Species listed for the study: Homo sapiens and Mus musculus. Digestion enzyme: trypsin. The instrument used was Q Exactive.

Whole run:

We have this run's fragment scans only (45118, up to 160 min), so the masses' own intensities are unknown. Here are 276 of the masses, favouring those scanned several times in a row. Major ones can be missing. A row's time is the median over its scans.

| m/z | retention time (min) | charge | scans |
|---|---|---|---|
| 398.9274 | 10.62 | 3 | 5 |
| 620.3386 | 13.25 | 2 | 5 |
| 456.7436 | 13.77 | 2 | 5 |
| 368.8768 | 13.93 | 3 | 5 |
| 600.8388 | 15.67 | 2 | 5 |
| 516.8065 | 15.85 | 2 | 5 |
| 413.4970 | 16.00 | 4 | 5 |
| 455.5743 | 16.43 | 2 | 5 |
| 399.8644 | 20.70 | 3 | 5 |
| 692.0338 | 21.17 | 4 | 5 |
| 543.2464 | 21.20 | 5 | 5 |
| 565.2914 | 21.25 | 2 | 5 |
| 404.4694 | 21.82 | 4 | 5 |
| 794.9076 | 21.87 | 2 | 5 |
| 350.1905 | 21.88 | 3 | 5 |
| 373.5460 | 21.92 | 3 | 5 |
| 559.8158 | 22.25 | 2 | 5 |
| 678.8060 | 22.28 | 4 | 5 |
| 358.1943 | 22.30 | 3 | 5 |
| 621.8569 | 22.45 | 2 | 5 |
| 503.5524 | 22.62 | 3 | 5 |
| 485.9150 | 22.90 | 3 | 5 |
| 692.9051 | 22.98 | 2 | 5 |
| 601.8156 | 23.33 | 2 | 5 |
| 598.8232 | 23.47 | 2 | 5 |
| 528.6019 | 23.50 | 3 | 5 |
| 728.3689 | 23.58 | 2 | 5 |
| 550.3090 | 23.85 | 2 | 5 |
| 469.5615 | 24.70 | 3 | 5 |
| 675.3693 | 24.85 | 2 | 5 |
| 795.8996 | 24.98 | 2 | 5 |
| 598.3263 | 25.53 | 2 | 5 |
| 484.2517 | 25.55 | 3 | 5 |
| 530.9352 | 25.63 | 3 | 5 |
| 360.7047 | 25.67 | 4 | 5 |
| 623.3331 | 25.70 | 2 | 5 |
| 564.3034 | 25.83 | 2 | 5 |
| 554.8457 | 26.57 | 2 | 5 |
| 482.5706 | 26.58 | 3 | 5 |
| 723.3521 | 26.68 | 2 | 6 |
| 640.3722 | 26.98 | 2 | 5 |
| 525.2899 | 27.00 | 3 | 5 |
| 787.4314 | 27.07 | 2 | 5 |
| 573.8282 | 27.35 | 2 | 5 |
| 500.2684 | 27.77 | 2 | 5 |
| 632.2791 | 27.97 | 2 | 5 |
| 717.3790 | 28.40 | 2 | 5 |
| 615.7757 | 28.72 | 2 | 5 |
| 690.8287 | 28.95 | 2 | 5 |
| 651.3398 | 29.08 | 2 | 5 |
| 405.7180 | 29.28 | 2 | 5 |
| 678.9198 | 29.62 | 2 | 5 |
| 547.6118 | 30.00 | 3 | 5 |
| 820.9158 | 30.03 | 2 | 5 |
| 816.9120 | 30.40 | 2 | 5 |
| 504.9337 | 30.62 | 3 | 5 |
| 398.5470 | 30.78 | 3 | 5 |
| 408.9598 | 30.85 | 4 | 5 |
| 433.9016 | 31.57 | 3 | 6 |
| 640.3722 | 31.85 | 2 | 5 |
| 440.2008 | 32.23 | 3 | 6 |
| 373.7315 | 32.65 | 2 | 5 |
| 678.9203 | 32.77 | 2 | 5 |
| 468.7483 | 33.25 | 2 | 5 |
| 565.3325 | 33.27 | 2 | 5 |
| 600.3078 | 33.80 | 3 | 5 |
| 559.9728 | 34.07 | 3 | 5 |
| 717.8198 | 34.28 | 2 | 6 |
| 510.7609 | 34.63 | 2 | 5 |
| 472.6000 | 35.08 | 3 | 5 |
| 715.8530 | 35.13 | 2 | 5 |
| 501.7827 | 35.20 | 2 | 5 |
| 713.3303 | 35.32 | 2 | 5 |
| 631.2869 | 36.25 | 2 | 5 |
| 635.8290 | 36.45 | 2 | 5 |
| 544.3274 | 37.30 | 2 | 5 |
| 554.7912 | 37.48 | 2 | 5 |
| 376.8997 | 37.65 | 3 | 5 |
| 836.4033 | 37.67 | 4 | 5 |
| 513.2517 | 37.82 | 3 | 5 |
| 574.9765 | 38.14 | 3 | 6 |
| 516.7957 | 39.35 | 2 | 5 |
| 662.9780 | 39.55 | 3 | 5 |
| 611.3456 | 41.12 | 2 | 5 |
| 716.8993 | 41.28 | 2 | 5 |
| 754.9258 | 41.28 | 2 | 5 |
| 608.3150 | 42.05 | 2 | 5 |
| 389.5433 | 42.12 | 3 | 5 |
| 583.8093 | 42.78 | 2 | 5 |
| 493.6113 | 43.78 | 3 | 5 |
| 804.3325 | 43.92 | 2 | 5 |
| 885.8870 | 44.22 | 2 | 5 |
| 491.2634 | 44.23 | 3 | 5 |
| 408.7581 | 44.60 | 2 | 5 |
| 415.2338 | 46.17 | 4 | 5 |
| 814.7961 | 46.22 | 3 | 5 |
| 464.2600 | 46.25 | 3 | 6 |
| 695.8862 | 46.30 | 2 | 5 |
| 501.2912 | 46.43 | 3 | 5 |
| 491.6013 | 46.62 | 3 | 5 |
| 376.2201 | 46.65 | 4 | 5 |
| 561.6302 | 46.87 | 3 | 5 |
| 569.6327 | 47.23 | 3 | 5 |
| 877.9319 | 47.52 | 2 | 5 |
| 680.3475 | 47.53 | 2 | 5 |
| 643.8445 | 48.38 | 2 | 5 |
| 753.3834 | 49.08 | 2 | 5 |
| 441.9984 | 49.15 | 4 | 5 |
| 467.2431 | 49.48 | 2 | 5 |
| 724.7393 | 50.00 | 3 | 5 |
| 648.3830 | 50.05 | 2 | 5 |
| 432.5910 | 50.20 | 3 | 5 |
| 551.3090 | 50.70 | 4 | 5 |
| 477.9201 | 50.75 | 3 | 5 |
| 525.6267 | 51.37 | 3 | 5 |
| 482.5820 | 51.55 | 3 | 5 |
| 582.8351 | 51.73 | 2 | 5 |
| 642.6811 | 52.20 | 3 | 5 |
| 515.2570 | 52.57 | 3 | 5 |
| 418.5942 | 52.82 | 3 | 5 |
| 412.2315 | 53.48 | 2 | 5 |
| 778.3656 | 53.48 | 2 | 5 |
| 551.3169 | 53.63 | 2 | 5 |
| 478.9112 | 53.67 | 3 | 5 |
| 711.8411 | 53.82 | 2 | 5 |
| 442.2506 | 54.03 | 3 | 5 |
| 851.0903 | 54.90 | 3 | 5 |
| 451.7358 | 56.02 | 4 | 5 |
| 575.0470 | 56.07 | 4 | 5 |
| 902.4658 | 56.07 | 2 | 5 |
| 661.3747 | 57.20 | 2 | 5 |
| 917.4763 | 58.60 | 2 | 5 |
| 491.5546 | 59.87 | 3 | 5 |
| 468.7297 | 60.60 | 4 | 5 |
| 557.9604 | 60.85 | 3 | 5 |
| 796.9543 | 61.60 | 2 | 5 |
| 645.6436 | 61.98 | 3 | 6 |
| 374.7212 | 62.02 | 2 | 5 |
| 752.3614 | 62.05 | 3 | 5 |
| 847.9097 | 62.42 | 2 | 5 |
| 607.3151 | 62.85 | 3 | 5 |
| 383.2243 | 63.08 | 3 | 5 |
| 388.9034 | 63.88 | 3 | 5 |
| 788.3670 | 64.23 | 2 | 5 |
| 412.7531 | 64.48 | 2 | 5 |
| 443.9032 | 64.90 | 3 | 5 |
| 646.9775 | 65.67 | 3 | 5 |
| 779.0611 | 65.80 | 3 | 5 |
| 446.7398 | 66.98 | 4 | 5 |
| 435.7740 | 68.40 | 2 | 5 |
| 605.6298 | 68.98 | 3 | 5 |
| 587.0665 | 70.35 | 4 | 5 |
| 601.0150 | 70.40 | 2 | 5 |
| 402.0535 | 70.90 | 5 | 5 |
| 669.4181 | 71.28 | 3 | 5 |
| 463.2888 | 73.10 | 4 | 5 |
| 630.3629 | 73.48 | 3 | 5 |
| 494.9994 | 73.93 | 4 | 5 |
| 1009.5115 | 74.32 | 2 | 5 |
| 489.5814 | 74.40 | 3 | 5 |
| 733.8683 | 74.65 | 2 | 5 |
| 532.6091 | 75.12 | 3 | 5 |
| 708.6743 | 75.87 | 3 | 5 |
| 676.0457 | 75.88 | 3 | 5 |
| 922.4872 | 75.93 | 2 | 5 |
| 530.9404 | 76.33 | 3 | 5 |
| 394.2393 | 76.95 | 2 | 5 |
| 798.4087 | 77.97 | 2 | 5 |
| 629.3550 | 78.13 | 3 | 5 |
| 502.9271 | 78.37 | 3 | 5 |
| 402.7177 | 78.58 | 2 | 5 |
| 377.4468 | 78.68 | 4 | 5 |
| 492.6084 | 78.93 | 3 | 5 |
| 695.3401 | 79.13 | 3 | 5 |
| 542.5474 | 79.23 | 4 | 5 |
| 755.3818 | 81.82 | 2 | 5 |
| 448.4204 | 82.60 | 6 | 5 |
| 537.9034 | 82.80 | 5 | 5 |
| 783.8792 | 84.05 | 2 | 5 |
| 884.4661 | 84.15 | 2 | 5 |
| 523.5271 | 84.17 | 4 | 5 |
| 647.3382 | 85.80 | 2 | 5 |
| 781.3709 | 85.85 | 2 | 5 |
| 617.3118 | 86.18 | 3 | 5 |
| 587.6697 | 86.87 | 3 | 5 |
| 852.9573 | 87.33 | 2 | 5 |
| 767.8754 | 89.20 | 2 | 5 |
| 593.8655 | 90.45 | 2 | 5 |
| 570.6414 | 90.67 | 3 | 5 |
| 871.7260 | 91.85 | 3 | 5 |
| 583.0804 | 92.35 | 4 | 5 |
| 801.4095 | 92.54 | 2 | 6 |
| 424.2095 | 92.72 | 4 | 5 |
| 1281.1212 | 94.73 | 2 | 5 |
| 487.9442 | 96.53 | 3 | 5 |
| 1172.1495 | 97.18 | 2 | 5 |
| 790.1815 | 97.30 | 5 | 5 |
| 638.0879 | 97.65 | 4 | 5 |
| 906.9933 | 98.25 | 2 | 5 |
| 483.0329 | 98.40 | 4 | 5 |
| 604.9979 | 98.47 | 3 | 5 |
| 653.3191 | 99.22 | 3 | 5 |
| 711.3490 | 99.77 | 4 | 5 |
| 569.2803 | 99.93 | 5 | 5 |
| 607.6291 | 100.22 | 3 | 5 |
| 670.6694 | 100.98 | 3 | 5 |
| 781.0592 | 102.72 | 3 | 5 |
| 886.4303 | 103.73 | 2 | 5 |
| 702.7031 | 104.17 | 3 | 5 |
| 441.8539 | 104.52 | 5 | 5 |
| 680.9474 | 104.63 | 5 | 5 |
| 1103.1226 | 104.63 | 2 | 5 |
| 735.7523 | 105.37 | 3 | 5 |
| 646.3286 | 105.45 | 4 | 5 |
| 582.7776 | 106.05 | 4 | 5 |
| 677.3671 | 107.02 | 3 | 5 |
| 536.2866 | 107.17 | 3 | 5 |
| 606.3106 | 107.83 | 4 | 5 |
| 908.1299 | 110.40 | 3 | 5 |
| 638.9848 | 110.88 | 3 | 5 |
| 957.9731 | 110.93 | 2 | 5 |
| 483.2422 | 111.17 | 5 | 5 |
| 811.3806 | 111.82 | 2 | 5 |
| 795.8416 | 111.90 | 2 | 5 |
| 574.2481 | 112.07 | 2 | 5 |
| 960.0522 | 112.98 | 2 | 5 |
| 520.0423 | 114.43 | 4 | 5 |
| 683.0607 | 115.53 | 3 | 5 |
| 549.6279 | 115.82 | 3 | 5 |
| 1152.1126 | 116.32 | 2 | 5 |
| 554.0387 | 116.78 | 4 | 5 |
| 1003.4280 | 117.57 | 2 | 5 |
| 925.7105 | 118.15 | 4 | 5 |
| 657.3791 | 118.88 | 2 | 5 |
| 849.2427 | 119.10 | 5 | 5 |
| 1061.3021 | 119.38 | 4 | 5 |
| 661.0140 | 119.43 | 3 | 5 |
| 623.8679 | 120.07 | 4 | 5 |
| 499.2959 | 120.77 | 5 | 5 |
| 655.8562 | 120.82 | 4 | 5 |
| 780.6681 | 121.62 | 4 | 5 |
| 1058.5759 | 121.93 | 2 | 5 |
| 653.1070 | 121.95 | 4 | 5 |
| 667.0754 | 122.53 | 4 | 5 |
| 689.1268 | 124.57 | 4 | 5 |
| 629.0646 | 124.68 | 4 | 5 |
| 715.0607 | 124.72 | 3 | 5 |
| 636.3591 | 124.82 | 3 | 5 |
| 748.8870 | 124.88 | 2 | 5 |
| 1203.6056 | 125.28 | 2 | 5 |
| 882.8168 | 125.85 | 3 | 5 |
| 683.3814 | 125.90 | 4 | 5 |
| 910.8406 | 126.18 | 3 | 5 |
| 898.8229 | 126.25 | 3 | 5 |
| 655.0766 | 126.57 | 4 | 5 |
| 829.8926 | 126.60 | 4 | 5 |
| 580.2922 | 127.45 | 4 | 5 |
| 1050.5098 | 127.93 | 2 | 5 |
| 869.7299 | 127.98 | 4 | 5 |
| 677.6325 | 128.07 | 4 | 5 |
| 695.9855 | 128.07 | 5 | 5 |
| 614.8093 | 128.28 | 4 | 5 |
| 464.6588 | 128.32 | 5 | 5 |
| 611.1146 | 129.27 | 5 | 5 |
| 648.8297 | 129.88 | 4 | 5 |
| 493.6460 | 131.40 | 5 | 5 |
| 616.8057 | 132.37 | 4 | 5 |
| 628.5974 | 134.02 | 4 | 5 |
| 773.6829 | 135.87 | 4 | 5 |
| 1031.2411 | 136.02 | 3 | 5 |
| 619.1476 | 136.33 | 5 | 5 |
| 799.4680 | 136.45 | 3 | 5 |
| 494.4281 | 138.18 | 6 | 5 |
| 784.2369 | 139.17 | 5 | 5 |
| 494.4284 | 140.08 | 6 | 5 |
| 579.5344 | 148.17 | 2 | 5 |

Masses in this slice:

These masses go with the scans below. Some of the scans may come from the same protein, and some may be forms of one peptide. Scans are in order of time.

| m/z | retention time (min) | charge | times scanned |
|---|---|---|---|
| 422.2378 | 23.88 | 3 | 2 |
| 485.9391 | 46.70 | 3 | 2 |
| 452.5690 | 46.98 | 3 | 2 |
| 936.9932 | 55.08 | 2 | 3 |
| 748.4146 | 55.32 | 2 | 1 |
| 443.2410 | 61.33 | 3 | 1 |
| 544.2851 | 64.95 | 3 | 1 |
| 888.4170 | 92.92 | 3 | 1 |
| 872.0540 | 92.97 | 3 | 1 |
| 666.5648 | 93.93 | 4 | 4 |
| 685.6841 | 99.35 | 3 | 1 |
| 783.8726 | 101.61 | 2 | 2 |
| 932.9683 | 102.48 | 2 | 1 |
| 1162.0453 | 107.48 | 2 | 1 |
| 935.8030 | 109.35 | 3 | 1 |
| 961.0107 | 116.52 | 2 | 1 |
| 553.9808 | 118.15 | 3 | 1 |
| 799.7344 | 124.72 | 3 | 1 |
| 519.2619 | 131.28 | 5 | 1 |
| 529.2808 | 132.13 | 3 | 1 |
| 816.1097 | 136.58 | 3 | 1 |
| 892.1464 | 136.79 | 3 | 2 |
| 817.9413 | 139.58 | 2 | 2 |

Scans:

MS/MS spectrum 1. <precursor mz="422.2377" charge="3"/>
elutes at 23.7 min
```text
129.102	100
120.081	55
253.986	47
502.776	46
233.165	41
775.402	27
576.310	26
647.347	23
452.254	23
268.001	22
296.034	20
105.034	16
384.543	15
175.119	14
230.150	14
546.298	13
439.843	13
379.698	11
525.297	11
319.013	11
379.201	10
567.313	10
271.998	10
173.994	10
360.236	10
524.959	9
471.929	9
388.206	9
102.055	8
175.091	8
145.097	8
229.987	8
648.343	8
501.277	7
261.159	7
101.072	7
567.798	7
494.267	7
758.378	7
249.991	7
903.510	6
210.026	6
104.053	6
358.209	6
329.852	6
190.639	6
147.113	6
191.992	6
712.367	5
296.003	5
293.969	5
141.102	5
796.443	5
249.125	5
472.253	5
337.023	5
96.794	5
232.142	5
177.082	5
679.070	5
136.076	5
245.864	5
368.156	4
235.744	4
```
Fragment matches:
- y1, 175.12
- y2, 232.14
- y3, 360.24
- y5, 546.30
- y6, 647.35
- y7, 775.40
- y7^2, 388.21
- y8, 903.51
- y8^2, 452.25
- y9^2, 502.78
- y10^2, 576.31
- y10^3, 384.54
- b2, 261.16
- y4-NH3, 472.25
- y7-NH3, 758.38
- y7-H2O^2, 379.20
- y7-NH3^2, 379.70
- y9-NH3^2, 494.27
- y10-H2O^2, 567.31
- y10-NH3^2, 567.80
- a2, 233.17
- int(TK), 230.15
- int(FT), 249.13
- int(TKQ), 358.21
- Q immonium, 101.07
- E immonium, 102.06
- F immonium, 120.08
Top candidate: LFTKQTGEKGR, 99%
Source protein: Succinate--CoA ligase [ADP-forming] subunit beta, mitochondrial (SUCLA2, Q9P2R7)

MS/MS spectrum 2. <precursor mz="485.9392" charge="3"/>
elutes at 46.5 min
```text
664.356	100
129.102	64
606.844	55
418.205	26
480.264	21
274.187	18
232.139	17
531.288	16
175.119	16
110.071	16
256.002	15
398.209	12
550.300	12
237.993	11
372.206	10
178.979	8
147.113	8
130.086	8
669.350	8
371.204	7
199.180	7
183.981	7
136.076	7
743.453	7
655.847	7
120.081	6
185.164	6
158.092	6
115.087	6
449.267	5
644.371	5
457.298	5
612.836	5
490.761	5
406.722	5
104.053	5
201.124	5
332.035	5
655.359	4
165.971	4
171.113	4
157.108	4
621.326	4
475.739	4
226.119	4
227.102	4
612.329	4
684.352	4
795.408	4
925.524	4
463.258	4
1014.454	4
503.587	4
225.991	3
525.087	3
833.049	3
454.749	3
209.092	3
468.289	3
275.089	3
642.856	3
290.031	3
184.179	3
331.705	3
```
Fragment matches:
- y1, 175.12
- y2, 232.14
- y4, 418.21
- y5, 531.29
- y6, 644.37
- y10^2, 550.30
- y11^2, 606.84
- y12^2, 664.36
- b7^2, 406.72
- b8, 925.52
- b8^2, 463.26
- b11^2, 612.84
- y1-H2O, 157.11
- y1-NH3, 158.09
- y12-H2O^2, 655.36
- y12-NH3^2, 655.85
- b2-H2O, 226.12
- b2-NH3, 227.10
- b7-NH3, 795.41
- b7-NH3^2, 398.21
- b8-NH3^2, 454.75
- parent-NH3^3, 480.26
- int(IG), 171.11
Top candidate: KDLNRGQIIGEGR, 99%
Source protein: Small ribosomal subunit protein uS5m (MRPS5, P82675)

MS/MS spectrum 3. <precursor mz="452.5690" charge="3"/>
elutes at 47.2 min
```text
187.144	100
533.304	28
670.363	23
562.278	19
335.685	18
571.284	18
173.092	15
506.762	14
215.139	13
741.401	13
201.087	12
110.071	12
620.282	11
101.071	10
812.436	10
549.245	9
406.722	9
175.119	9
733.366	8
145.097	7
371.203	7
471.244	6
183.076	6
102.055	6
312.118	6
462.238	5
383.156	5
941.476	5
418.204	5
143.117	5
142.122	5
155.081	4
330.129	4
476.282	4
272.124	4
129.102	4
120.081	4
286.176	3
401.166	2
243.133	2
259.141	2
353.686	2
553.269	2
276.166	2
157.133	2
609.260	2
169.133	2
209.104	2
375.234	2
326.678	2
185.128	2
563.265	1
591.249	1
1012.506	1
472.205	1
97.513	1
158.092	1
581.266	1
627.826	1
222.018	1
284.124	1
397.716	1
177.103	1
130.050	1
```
Fragment matches:
- y1, 175.12
- y2, 276.17
- y3, 375.23
- y4, 476.28
- y5, 533.30
- y6, 670.36
- y6^2, 335.69
- y7, 741.40
- y7^2, 371.20
- y8, 812.44
- y8^2, 406.72
- y9, 941.48
- y9^2, 471.24
- y10^2, 506.76
- y11^2, 571.28
- y12^2, 627.83
- b2, 215.14
- y1-NH3, 158.09
- y2-NH3, 259.14
- y6-H2O^2, 326.68
- y8-H2O^2, 397.72
- y9-H2O^2, 462.24
- y11-H2O^2, 562.28
- a2, 187.14
- int(EA-H2O), 183.08
- int(EA), 201.09
- int(AH), 209.10
- int(IE), 243.13
- int(AEA), 272.12
- int(EAE-H2O), 312.12
- int(EAE), 330.13
- int(EAEA), 401.17
- E immonium, 102.06
- H immonium, 110.07
Top candidate: TIEAEAAHGTVTR, 99%
Source protein: Isocitrate dehydrogenase [NADP], mitochondrial (IDH2, P48735)
Likely interfering peptide: TALAMGADR, 2+, precursor 453.23. Ions: b2 173.09, b3 286.18, y4 418.20, y5 549.25, y6 620.28, y7 733.37

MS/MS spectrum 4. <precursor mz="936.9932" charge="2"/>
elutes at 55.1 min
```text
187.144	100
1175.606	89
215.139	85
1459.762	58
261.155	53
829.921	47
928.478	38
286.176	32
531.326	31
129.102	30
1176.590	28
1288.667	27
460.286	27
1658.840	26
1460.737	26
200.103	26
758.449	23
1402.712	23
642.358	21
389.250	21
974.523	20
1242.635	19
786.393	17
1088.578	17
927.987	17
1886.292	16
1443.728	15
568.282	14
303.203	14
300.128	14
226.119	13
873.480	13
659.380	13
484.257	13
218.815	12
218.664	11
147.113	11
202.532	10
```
Fragment matches:
- y1, 147.11
- y2, 261.16
- y3, 389.25
- y4, 460.29
- y5, 531.33
- y6, 659.38
- y7, 758.45
- y8, 873.48
- y9, 974.52
- y10, 1088.58
- y11, 1175.61
- y12, 1288.67
- y13, 1402.71
- y14, 1459.76
- y16, 1658.84
- y16^2, 829.92
- b2, 215.14
- b3, 286.18
- y1-H2O, 129.10
- y6-NH3, 642.36
- b6-NH3, 568.28
- a2, 187.14
- parent-H2O^2, 927.99
- parent-NH3^2, 928.48
- int(AQ), 200.10
- int(QGN), 300.13
Top candidate: TIAQGNLSNTDVQAAKNK, 99%
Source protein: Cytochrome b-c1 complex subunit 2, mitochondrial (UQCRC2, P22695)

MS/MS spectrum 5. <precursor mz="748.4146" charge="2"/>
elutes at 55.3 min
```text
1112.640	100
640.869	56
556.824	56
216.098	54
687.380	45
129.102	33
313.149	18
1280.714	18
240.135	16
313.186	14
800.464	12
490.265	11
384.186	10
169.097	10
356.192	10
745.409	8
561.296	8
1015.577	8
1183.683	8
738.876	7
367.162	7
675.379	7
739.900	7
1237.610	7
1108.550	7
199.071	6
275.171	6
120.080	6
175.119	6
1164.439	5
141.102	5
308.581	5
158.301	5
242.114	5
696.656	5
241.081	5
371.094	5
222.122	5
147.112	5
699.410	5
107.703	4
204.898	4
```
Fragment matches:
- y1, 175.12
- y6, 687.38
- y7, 800.46
- y9, 1015.58
- y10, 1112.64
- y10^2, 556.82
- y11, 1183.68
- y12, 1280.71
- y12^2, 640.87
- b2, 216.10
- b3, 313.15
- b4, 384.19
- b2-NH3, 199.07
- b4-NH3, 367.16
- a4, 356.19
- parent-NH3^2, 739.90
- int(PA-CO), 141.10
- int(PA), 169.10
- int(PSK), 313.19
Top candidate: TNPAPSKLPINSTR, 99%
Source protein: Mitochondrial antiviral-signaling protein (MAVS, Q7Z434)

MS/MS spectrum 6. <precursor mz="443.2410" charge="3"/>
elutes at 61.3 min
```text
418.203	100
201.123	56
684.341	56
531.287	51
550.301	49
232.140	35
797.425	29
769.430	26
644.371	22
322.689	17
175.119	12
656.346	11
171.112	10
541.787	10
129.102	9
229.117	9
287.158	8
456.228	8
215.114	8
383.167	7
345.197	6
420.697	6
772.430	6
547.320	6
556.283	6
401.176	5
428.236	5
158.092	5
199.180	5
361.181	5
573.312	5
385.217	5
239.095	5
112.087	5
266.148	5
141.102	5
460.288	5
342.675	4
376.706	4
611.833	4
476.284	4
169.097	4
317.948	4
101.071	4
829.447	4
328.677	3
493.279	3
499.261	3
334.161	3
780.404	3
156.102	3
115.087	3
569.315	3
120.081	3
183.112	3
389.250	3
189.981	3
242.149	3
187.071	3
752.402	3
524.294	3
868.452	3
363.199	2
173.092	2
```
Compared with scan 2, the neutral mass is about 128.09 Da lighter. Shared peaks include scan 2's y1, y2, y4, y5, y6 and y10^2. Moved by the same mass, divided by the ion's charge: scan 2's b7^2 to 342.68 (b6^2 here), b8 to 797.43 (b7 here).
Fragment matches:
- y1, 175.12
- y2, 232.14
- y3, 361.18
- y4, 418.20
- y5, 531.29
- y5^2, 266.15
- y6, 644.37
- y6^2, 322.69
- y7, 772.43
- y8, 829.45
- y9^2, 493.28
- y10^2, 550.30
- b2, 229.12
- b4, 499.26
- b5, 556.28
- b6, 684.34
- b6^2, 342.68
- b7, 797.43
- y1-NH3, 158.09
- y2-NH3, 215.11
- y4-NH3, 401.18
- y10-NH3^2, 541.79
- b6-NH3^2, 334.16
- b7-NH3, 780.40
- a2, 201.12
- a6, 656.35
- a7, 769.43
- int(IG), 171.11
- int(GE), 187.07
- int(QI), 242.15
- int(NRGQ), 456.23
- Q immonium, 101.07
- R-NH3 immonium, 112.09
Top candidate: DLNRGQIIGEGR, 99%
Source protein: Small ribosomal subunit protein uS5m (MRPS5, P82675)

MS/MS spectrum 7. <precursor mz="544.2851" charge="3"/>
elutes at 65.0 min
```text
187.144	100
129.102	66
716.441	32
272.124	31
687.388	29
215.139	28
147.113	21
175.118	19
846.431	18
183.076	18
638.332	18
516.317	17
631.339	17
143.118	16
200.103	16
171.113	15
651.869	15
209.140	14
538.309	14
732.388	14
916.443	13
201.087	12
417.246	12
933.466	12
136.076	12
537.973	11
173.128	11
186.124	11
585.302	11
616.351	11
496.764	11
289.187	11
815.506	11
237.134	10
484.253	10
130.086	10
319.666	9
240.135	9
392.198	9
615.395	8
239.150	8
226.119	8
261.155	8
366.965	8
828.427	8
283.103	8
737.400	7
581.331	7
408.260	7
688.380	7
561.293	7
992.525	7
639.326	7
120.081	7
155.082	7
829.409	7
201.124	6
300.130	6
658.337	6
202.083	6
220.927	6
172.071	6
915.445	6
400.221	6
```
Against scan 4, this peptide measures about 242.14 Da lighter. Recurring here: scan 4's b2 and y1. Moved by the same mass: that scan's y5 to 289.19 (y3 here), y6 to 417.25 (y4 here), y7 to 516.32 (y5 here), y8 to 631.34 (y6 here), y9 to 732.39 (y7 here).
Fragment matches:
- y1, 147.11
- y3, 289.19
- y4, 417.25
- y5, 516.32
- y6, 631.34
- y7, 732.39
- y8, 846.43
- y9, 933.47
- b2, 215.14
- b6, 585.30
- y1-H2O, 129.10
- y1-NH3, 130.09
- y2-NH3, 201.12
- y4-NH3, 400.22
- y8-H2O, 828.43
- y8-NH3, 829.41
- y9-H2O, 915.45
- y9-NH3, 916.44
- a2, 187.14
- int(QGN), 300.13
Top candidate: TIAQGNLSNTDVQAAK, 99%
Source protein: Cytochrome b-c1 complex subunit 2, mitochondrial (UQCRC2, P22695)
Likely interfering peptide: HVGKTDPGTVFVMNK, 3+, precursor 543.95. Ions: b2 237.13, y2 261.16, y3 392.20, y5 638.33, y6 737.40, y9 992.53

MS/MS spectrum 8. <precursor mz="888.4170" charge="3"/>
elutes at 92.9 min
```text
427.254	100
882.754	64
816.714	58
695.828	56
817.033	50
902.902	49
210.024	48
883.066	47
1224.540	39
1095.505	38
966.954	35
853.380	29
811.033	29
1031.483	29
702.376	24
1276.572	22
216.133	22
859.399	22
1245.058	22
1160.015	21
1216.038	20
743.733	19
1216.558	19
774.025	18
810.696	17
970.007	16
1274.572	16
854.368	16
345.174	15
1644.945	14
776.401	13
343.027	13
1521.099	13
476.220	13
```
Fragment matches:
- y3, 476.22
- y10^2, 695.83
- y13^2, 853.38
- y14^2, 902.90
- y15^2, 966.95
- y16^2, 1031.48
- y17^2, 1095.51
- y18^2, 1160.02
- y19^2, 1224.54
- b2, 216.13
- b3, 345.17
- b7, 859.40
- b20^2, 1245.06
- y19-NH3^2, 1216.04
- parent-NH3^3, 882.75
Top candidate: SKEEQEKVEADMIQQREEWDR, 99%
Source protein: Small ribosomal subunit protein uS5m (MRPS5, P82675)

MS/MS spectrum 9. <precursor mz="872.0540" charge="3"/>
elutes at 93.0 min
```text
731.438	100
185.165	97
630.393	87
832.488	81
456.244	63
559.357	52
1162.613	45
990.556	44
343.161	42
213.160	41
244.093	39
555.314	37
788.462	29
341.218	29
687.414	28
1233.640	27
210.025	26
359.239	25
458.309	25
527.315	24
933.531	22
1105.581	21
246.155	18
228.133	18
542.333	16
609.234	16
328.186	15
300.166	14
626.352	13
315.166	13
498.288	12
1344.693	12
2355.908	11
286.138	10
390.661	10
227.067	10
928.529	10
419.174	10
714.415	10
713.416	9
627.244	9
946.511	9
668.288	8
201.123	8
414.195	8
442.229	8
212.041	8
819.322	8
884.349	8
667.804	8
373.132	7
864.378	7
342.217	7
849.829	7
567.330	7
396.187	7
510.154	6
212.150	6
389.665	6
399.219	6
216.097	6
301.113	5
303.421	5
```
Fragment matches: nothing assigned
Top candidate: unassigned

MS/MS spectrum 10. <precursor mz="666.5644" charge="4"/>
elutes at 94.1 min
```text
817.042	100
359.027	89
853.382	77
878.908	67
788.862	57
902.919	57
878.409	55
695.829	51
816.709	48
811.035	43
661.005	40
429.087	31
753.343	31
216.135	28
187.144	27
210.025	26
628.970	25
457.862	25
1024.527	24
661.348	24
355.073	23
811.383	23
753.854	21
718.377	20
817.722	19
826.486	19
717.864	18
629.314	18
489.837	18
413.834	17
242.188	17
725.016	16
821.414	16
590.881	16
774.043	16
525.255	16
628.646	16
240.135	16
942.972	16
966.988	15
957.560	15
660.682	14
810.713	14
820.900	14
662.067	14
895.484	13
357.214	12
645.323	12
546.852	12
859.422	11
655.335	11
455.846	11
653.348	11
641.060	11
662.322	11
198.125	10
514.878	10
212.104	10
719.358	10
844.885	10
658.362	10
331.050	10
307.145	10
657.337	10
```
The same neutral mass as scan 8, in a different charge state. Shared peaks include scan 8's b2, y10^2, y13^2 and y14^2.
Fragment matches:
- y10^2, 695.83
- y11^2, 753.34
- y12^2, 788.86
- y13^2, 853.38
- y14^2, 902.92
- y19^3, 816.71
- b2, 216.14
- b7, 859.42
- b2-H2O, 198.13
- b15-H2O^2, 878.41
- b15-NH3^2, 878.91
- parent-H2O^4, 662.07
- int(EKV), 357.21
- parent-H2O^4+i, 662.32
- y19^3+i, 817.04
Top candidate: SKEEQEKVEADMIQQREEWDR, 90%
Source protein: Small ribosomal subunit protein uS5m (MRPS5, P82675)

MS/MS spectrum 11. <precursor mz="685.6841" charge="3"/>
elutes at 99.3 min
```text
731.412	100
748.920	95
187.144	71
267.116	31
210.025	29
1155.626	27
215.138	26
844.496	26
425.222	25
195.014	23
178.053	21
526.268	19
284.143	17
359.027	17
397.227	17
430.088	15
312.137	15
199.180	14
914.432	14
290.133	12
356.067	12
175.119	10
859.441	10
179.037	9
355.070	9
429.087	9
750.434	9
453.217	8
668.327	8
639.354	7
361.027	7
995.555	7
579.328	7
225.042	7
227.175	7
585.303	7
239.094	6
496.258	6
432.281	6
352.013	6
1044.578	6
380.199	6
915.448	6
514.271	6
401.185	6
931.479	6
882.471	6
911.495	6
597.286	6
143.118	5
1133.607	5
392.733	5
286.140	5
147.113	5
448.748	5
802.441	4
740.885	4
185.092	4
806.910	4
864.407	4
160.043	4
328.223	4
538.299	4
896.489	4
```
Fragment matches:
- y1, 175.12
- y4, 538.30
- y7, 882.47
- y8, 995.56
- y12^2, 740.89
- y15^2, 914.43
- b2, 227.18
- b3, 328.22
- a2, 199.18
Top candidate: LLTDMYNAHLTKDYTVR picked at isotope +1, 85%
Source protein: Pseudouridylate synthase TRUB2, mitochondrial (TRUB2, O95900)

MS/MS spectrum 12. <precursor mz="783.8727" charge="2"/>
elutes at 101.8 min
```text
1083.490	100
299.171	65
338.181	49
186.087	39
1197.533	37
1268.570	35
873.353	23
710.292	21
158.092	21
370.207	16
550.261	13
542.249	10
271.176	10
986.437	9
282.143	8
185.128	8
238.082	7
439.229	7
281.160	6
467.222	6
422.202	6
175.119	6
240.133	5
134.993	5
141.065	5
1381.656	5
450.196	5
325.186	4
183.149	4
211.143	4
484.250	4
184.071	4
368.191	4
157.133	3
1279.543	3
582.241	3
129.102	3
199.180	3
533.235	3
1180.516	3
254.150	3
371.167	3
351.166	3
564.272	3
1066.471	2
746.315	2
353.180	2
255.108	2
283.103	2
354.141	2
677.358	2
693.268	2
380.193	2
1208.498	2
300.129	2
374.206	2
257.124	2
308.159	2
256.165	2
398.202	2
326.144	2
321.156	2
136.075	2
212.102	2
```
Fragment matches:
- y1, 175.12
- y2, 338.18
- y4, 550.26
- y5, 710.29
- y6, 873.35
- y7, 986.44
- y8, 1083.49
- y8^2, 542.25
- y9, 1197.53
- y10, 1268.57
- y11, 1381.66
- b2, 186.09
- b3, 299.17
- b4, 370.21
- b5, 484.25
- y2-NH3, 321.16
- y4-NH3, 533.24
- y5-NH3, 693.27
- y8-NH3, 1066.47
- y9-NH3, 1180.52
- b3-H2O, 281.16
- b3-NH3, 282.14
- b4-NH3, 353.18
- b5-NH3, 467.22
- b6-NH3, 564.27
- b7-NH3, 677.36
- a2, 158.09
- a3, 271.18
- int(AL-CO), 157.13
- int(PL-CO), 183.15
- int(AL), 185.13
- int(PL), 211.14
- int(NP), 212.10
- int(ALA), 256.17
- int(NPL), 325.19
- int(PLY), 374.21
- int(PLYC(+57.02)PD), 746.32
- Y immonium, 136.08
Top candidate: NALANPLYC(+57.02)PDYR, 99%
Source protein: Cytochrome b-c1 complex subunit 2, mitochondrial (UQCRC2, P22695)

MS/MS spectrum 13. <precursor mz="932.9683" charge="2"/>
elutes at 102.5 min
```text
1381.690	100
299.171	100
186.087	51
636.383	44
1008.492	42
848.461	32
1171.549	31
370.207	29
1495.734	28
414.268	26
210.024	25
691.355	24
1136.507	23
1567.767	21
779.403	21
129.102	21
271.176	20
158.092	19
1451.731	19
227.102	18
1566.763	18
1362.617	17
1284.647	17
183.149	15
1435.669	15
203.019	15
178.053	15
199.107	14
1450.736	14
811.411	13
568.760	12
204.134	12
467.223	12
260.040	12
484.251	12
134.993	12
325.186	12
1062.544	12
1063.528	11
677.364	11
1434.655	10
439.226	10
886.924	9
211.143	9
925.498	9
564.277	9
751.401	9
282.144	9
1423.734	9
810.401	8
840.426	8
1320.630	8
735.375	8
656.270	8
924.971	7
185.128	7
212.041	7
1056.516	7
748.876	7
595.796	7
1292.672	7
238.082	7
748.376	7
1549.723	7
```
Relative to scan 12, this peptide measures about 298.19 Da heavier. Shared peaks include that scan's b2, b3, b4 and b5. Moved by the same mass: that scan's y2 to 636.38 (y5 here), y4 to 848.46 (y7 here), y5 to 1008.49 (y8 here), y6 to 1171.55 (y9 here), y7 to 1284.65 (y10 here).
Fragment matches:
- y2, 204.13
- y5, 636.38
- y6, 751.40
- y7, 848.46
- y8, 1008.49
- y9, 1171.55
- y10, 1284.65
- y11, 1381.69
- y11^2, 691.36
- y12, 1495.73
- y12^2, 748.38
- y13, 1566.76
- y14^2, 840.43
- b2, 186.09
- b3, 299.17
- b4, 370.21
- b5, 484.25
- y1-H2O, 129.10
- b3-NH3, 282.14
- b5-NH3, 467.22
- b6-NH3, 564.28
- b7-NH3, 677.36
- a2, 158.09
- a3, 271.18
- int(PL-CO), 183.15
- int(AL), 185.13
- int(PL), 211.14
- int(NPL), 325.19
- y12^2+i, 748.88
- y13+i, 1567.77
Top candidate: NALANPLYC(+57.02)PDYRIGK, 99%
Source protein: Cytochrome b-c1 complex subunit 2, mitochondrial (UQCRC2, P22695)

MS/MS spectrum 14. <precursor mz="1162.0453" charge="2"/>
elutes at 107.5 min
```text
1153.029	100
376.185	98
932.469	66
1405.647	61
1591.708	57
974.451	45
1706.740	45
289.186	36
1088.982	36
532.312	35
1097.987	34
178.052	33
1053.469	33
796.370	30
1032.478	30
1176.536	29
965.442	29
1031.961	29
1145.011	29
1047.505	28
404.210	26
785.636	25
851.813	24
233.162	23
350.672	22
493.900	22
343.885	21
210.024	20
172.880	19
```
Fragment matches:
- y3, 289.19
- y4, 404.21
- y5, 532.31
- y8, 932.47
- y9, 1047.51
- y10, 1176.54
- y12, 1405.65
- y13, 1591.71
- y13^2, 796.37
- y14, 1706.74
- y16^2, 974.45
- y17^2, 1031.96
- b3, 376.19
- b17^2, 1053.47
- b18^2, 1088.98
- y16-H2O^2, 965.44
- a2, 233.16
- parent-H2O^2, 1153.03
Top candidate: IFDLQDWTQEDERDKDAAK, 99%
Source protein: Succinate--CoA ligase [ADP-forming] subunit beta, mitochondrial (SUCLA2, Q9P2R7)

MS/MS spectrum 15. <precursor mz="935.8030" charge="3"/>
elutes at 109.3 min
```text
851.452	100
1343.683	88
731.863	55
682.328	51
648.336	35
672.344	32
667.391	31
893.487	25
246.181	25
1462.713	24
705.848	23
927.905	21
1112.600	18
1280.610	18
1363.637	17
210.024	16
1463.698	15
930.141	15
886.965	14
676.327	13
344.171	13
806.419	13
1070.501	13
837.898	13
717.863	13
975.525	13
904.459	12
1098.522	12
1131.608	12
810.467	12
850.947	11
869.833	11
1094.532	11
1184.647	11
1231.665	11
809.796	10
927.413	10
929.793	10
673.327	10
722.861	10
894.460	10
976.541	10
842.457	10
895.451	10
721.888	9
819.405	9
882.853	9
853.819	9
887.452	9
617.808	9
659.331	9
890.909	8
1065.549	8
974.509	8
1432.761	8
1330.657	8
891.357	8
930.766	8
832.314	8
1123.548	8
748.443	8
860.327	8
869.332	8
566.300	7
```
Fragment matches:
- y2, 246.18
- y5, 676.33
- y9, 1131.61
- y9^2, 566.30
- y11, 1343.68
- y11^2, 672.34
- y12^2, 721.89
- b6, 667.39
- b8, 893.49
- b11^2, 617.81
- b12, 1363.64
- b12^2, 682.33
- b13, 1462.71
- b13^2, 731.86
- b15^2, 837.90
- b16^2, 887.45
- b19^2, 1065.55
- b22^2, 1280.61
- b12-H2O^2, 673.33
- b13-H2O^2, 722.86
- parent-H2O^3, 929.79
- parent-NH3^3, 930.14
Top candidate: GPLRKDPEPEDEVPDVKLDWEDVK, 90%
Source protein: Small ribosomal subunit protein uS5m (MRPS5, P82675)

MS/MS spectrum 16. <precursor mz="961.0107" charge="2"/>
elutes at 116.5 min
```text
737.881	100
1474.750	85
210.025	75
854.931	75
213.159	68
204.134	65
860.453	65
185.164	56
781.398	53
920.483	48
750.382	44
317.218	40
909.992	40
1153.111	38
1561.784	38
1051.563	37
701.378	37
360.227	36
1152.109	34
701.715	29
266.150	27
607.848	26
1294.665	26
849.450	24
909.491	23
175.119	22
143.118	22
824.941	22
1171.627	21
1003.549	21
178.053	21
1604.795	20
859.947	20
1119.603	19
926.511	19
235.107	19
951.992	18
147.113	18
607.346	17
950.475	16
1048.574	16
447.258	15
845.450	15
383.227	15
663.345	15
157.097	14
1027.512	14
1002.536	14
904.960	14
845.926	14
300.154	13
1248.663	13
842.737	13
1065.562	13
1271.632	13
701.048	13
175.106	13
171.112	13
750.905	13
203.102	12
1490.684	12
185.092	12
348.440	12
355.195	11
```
Fragment matches:
- y1, 147.11
- y2, 204.13
- y3, 317.22
- y6, 663.35
- y7, 750.38
- y8, 849.45
- y9, 920.48
- y10, 1048.57
- y11, 1119.60
- y12, 1248.66
- y14, 1474.75
- y14^2, 737.88
- y15, 1561.78
- y15^2, 781.40
- y16^2, 854.93
- b2, 213.16
- b3, 360.23
- b4, 447.26
- b11, 1171.63
- b15, 1604.80
- y16-H2O^2, 845.93
- a2, 185.16
- parent-H2O^2, 951.99
- int(AV-CO), 143.12
- int(SP-CO), 157.10
- int(AV), 171.11
- int(SP), 185.09
- int(FS), 235.11
Top candidate: IVFSPEEAKAVSSQMIGK, 99%
Source protein: Succinate--CoA ligase [ADP-forming] subunit beta, mitochondrial (SUCLA2, Q9P2R7)

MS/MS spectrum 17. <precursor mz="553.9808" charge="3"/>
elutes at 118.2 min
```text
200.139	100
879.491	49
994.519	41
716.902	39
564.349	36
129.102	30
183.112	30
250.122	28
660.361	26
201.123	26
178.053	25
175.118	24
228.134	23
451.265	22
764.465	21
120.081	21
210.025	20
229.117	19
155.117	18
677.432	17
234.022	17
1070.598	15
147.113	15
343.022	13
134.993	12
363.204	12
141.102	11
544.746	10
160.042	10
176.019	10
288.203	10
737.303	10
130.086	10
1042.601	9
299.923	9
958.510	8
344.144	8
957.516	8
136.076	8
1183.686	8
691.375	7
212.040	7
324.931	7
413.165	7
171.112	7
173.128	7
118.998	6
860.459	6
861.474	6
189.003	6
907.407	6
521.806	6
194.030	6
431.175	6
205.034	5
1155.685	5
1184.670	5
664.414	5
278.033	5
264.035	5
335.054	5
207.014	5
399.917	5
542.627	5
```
Fragment matches:
- y1, 147.11
- y2, 250.12
- y3, 363.20
- y12^2, 660.36
- y13^2, 716.90
- b2, 228.13
- y1-H2O, 129.10
- y1-NH3, 130.09
- a2, 200.14
- F immonium, 120.08
Top candidate: NILGGTVFREPIICK, 90%
Source protein: Isocitrate dehydrogenase [NADP], mitochondrial (IDH2, P48735)

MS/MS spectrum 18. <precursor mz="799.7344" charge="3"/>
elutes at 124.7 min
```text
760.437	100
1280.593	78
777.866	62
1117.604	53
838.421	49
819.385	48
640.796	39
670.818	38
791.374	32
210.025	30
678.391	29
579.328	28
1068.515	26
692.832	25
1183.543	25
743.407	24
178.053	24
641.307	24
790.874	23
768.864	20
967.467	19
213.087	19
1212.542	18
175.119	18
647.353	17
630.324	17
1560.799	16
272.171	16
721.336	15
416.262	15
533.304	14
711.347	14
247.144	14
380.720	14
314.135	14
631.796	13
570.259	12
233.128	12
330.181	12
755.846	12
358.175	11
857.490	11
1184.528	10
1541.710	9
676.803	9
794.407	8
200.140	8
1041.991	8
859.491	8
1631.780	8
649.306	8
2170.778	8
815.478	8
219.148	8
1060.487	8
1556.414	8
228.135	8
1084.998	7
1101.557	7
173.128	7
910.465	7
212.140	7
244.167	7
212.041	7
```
Fragment matches:
- y3, 416.26
- y4, 579.33
- y5, 678.39
- y6, 838.42
- y7, 967.47
- y8, 1068.52
- y9, 1183.54
- y10, 1280.59
- y10^2, 640.80
- y13^2, 819.39
- b4, 533.30
- b5, 647.35
- b6, 760.44
- b6^2, 380.72
- b7, 857.49
- b9, 1117.60
- y10-H2O^2, 631.80
- b5-NH3, 630.32
- b6-NH3, 743.41
- int(LN-CO), 200.14
- int(PD), 213.09
- int(LN), 228.14
- int(PDT), 314.14
- int(PPY), 358.18
- int(PPYPD), 570.26
Top candidate: KYQLNLPPYPDTEC(+57.02)VYRLQ, 99%
Source protein: NAD(P)H-hydrate epimerase (NAXE, Q8NCW5)

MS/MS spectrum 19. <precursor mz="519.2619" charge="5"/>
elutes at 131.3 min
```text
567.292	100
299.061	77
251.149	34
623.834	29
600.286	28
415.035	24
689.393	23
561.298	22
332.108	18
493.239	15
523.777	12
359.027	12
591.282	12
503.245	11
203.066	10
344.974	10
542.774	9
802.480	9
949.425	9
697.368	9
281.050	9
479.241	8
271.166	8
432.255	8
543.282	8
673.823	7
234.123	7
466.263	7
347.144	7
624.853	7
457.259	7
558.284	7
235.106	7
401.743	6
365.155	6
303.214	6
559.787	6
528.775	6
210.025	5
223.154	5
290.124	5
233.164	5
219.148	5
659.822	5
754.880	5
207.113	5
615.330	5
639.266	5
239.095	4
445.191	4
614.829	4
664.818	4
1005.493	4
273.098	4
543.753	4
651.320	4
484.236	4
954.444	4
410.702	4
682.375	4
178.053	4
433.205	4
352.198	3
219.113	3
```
Fragment matches: nothing assigned
Top candidate: not identified

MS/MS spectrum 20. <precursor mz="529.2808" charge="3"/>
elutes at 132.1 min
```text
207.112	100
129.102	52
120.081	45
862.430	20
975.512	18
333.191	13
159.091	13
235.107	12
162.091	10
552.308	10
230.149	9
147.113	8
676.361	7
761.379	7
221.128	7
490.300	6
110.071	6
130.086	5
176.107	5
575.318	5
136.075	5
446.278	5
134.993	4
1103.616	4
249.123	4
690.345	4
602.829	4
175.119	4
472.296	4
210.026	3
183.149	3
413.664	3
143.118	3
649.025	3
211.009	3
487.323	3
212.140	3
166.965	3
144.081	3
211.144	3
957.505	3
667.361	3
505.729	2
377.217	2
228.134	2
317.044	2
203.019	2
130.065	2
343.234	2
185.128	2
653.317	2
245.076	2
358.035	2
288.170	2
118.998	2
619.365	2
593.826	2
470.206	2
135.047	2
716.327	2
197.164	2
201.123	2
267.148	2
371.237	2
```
Fragment matches:
- y1, 147.11
- y2, 333.19
- y3, 446.28
- y4, 575.32
- y5, 690.35
- y6, 761.38
- y7, 862.43
- y8, 975.51
- y9, 1103.62
- y9^2, 552.31
- y10^2, 602.83
- y11^2, 676.36
- b2, 235.11
- y1-H2O, 129.10
- y1-NH3, 130.09
- y8-H2O, 957.51
- y10-H2O^2, 593.83
- y11-H2O^2, 667.36
- a2, 207.11
- int(TK-H2O), 212.14
- int(FT-CO), 221.13
- int(TK), 230.15
- int(DE), 245.08
- int(FT), 249.12
- int(TKL), 343.23
- int(FTK), 377.22
- int(FTKL), 490.30
- F immonium, 120.08
- W immonium, 159.09
Top candidate: SFFTKLTADELWK, 99%
Source protein: Small ribosomal subunit protein uS5m (MRPS5, P82675)

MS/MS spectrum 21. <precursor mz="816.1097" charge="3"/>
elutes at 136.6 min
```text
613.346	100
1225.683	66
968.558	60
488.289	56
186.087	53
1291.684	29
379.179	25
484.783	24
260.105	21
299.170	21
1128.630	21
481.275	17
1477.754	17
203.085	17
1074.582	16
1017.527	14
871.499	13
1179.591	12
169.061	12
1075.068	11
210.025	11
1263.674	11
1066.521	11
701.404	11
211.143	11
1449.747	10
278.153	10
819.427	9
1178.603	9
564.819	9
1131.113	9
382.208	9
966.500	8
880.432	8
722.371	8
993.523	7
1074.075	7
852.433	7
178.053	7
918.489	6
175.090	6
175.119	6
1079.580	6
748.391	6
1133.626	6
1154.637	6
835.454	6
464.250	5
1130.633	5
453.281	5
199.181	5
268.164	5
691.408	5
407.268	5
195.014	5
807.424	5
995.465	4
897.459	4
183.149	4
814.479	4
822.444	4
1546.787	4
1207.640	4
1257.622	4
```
Fragment matches:
- y2, 278.15
- y4, 488.29
- y6, 701.40
- y7, 814.48
- y8, 871.50
- y9, 968.56
- y9^2, 484.78
- y10, 1154.64
- y18^2, 1017.53
- y19^2, 1074.08
- b2, 186.09
- b3, 299.17
- b11, 1178.60
- b12, 1291.68
- b13, 1477.75
- b2-NH3, 169.06
- a12, 1263.67
- int(PGL), 268.16
- int(PGLN), 382.21
- int(PGLNV), 481.28
- y19^2+i, 1074.58
Top candidate: GQIIGEGRYGFLWPGLNVPLMK picked at isotope +1, 99%
Source protein: Small ribosomal subunit protein uS5m (MRPS5, P82675)

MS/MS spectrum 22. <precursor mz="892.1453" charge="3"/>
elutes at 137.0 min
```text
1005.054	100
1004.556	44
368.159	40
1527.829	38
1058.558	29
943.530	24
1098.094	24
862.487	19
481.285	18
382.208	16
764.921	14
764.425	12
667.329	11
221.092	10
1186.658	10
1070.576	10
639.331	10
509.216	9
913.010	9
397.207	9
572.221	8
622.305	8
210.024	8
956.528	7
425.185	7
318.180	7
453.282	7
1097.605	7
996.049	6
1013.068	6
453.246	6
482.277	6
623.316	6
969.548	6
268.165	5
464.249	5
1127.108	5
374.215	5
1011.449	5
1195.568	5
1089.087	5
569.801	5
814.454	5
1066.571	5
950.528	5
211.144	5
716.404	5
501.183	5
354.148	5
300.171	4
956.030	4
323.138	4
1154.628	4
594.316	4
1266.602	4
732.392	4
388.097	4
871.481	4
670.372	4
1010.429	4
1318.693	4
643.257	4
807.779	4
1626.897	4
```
Fragment matches:
- y3, 374.22
- y6, 716.40
- y9, 943.53
- y10, 1058.56
- y11, 1186.66
- y14, 1527.83
- y14^2, 764.43
- y15, 1626.90
- y18^2, 956.03
- y19^2, 1004.56
- y20^2, 1097.61
- b2, 221.09
- b3, 368.16
- b5, 667.33
- y19-NH3^2, 996.05
- y20-NH3^2, 1089.09
- a5, 639.33
- int(PGL), 268.17
- int(GFL), 318.18
- int(PGLN), 382.21
- y14^2+i, 764.92
- y18^2+i, 956.53
- y19^2+i, 1005.05
Top candidate: YGFLWPGLNVPLMKN(+0.98)GAVQTIAQR, 99%
Source protein: Small ribosomal subunit protein uS5m (MRPS5, P82675)

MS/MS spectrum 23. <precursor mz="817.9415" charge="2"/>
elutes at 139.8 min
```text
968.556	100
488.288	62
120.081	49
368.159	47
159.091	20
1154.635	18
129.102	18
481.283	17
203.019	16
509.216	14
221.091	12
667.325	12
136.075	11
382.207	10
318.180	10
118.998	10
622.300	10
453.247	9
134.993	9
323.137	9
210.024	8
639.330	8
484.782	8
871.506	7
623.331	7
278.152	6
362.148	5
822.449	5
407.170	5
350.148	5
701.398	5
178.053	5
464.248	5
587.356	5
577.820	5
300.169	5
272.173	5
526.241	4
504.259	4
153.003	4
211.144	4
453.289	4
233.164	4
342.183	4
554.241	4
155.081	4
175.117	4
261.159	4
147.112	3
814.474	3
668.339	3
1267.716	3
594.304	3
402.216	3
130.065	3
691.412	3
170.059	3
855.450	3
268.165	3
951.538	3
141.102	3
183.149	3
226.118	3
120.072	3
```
Relative to scan 22, this peptide measures about 1039.55 Da lighter. The peaks in common include that scan's b2, b3 and b5. Shifted by that mass, divided by the ion's charge: scan 22's y11 to 147.11 (y1 here), y14 to 488.29 (y4 here), y15 to 587.36 (y5 here), y19^2 to 484.78 (y9^2 here), y20^2 to 577.82 (y10^2 here).
Fragment matches:
- y1, 147.11
- y2, 278.15
- y4, 488.29
- y5, 587.36
- y6, 701.40
- y7, 814.47
- y8, 871.51
- y9, 968.56
- y9^2, 484.78
- y10, 1154.64
- y10^2, 577.82
- y11, 1267.72
- b2, 221.09
- b3, 368.16
- b5, 667.33
- y1-H2O, 129.10
- b3-H2O, 350.15
- a5, 639.33
- int(PG), 155.08
- int(PL-CO), 183.15
- int(PL), 211.14
- int(FL-CO), 233.16
- int(FL), 261.16
- int(PGL), 268.17
- int(LW-CO), 272.17
- int(LW), 300.17
- int(GFL), 318.18
- int(PLM), 342.18
- int(PGLN), 382.21
- int(GFLW), 504.26
- F immonium, 120.08
- Y immonium, 136.08
- W immonium, 159.09
Top candidate: YGFLWPGLNVPLMK, 99%
Source protein: Small ribosomal subunit protein uS5m (MRPS5, P82675)

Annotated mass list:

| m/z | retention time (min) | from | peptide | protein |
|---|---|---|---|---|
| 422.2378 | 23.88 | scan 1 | LFTKQTGEKGR | SUCLA2 |
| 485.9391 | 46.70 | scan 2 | KDLNRGQIIGEGR | MRPS5 |
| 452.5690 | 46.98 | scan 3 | TIEAEAAHGTVTR | IDH2 |
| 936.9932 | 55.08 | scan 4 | TIAQGNLSNTDVQAAKNK | UQCRC2 |
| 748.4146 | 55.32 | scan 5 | TNPAPSKLPINSTR | MAVS |
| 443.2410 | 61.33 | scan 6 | DLNRGQIIGEGR | MRPS5 |
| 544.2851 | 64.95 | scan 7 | TIAQGNLSNTDVQAAK | UQCRC2 |
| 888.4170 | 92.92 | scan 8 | SKEEQEKVEADMIQQREEWDR | MRPS5 |
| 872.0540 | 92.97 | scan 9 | unassigned | - |
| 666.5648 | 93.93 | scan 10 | SKEEQEKVEADMIQQREEWDR | MRPS5 |
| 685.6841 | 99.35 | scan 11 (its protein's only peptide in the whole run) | LLTDMYNAHLTKDYTVR picked at isotope +1 | TRUB2 (rests on one peptide) |
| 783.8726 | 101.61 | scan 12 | NALANPLYC(+57.02)PDYR | UQCRC2 |
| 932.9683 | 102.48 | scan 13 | NALANPLYC(+57.02)PDYRIGK | UQCRC2 |
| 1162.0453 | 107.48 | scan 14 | IFDLQDWTQEDERDKDAAK | SUCLA2 |
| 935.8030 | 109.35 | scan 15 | GPLRKDPEPEDEVPDVKLDWEDVK | MRPS5 |
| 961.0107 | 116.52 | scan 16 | IVFSPEEAKAVSSQMIGK | SUCLA2 |
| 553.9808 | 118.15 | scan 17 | NILGGTVFREPIICK | IDH2 |
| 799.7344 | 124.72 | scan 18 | KYQLNLPPYPDTEC(+57.02)VYRLQ | NAXE |
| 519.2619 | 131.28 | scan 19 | unassigned | - |
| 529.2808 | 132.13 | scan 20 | SFFTKLTADELWK | MRPS5 |
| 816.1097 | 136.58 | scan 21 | GQIIGEGRYGFLWPGLNVPLMK picked at isotope +1 | MRPS5 |
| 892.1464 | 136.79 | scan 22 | YGFLWPGLNVPLMKN(+0.98)GAVQTIAQR | MRPS5 |
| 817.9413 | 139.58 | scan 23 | YGFLWPGLNVPLMK | MRPS5 |

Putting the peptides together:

- Scans 1, 14 and 16: 3 peptides of Succinate--CoA ligase [ADP-forming] subunit beta, mitochondrial (SUCLA2, Q9P2R7). These scans cover residues 121-138, 140-150 and 288-306 of its 463 residues.
- Scans 2, 6, 8, 10, 15, 20, 21, 22 and 23: 8 peptides of Small ribosomal subunit protein uS5m (MRPS5, P82675). These scans cover residues 88-100, 124-181 and 389-412 of its 430 residues.
- Scans 3 and 17: 2 peptides of Isocitrate dehydrogenase [NADP], mitochondrial (IDH2, P48735). These scans cover residues 141-155 and 341-353 of its 452 residues.
- Scans 4, 7, 12 and 13: 4 peptides of Cytochrome b-c1 complex subunit 2, mitochondrial (UQCRC2, P22695). These scans cover residues 184-199 and 360-377 of its 453 residues.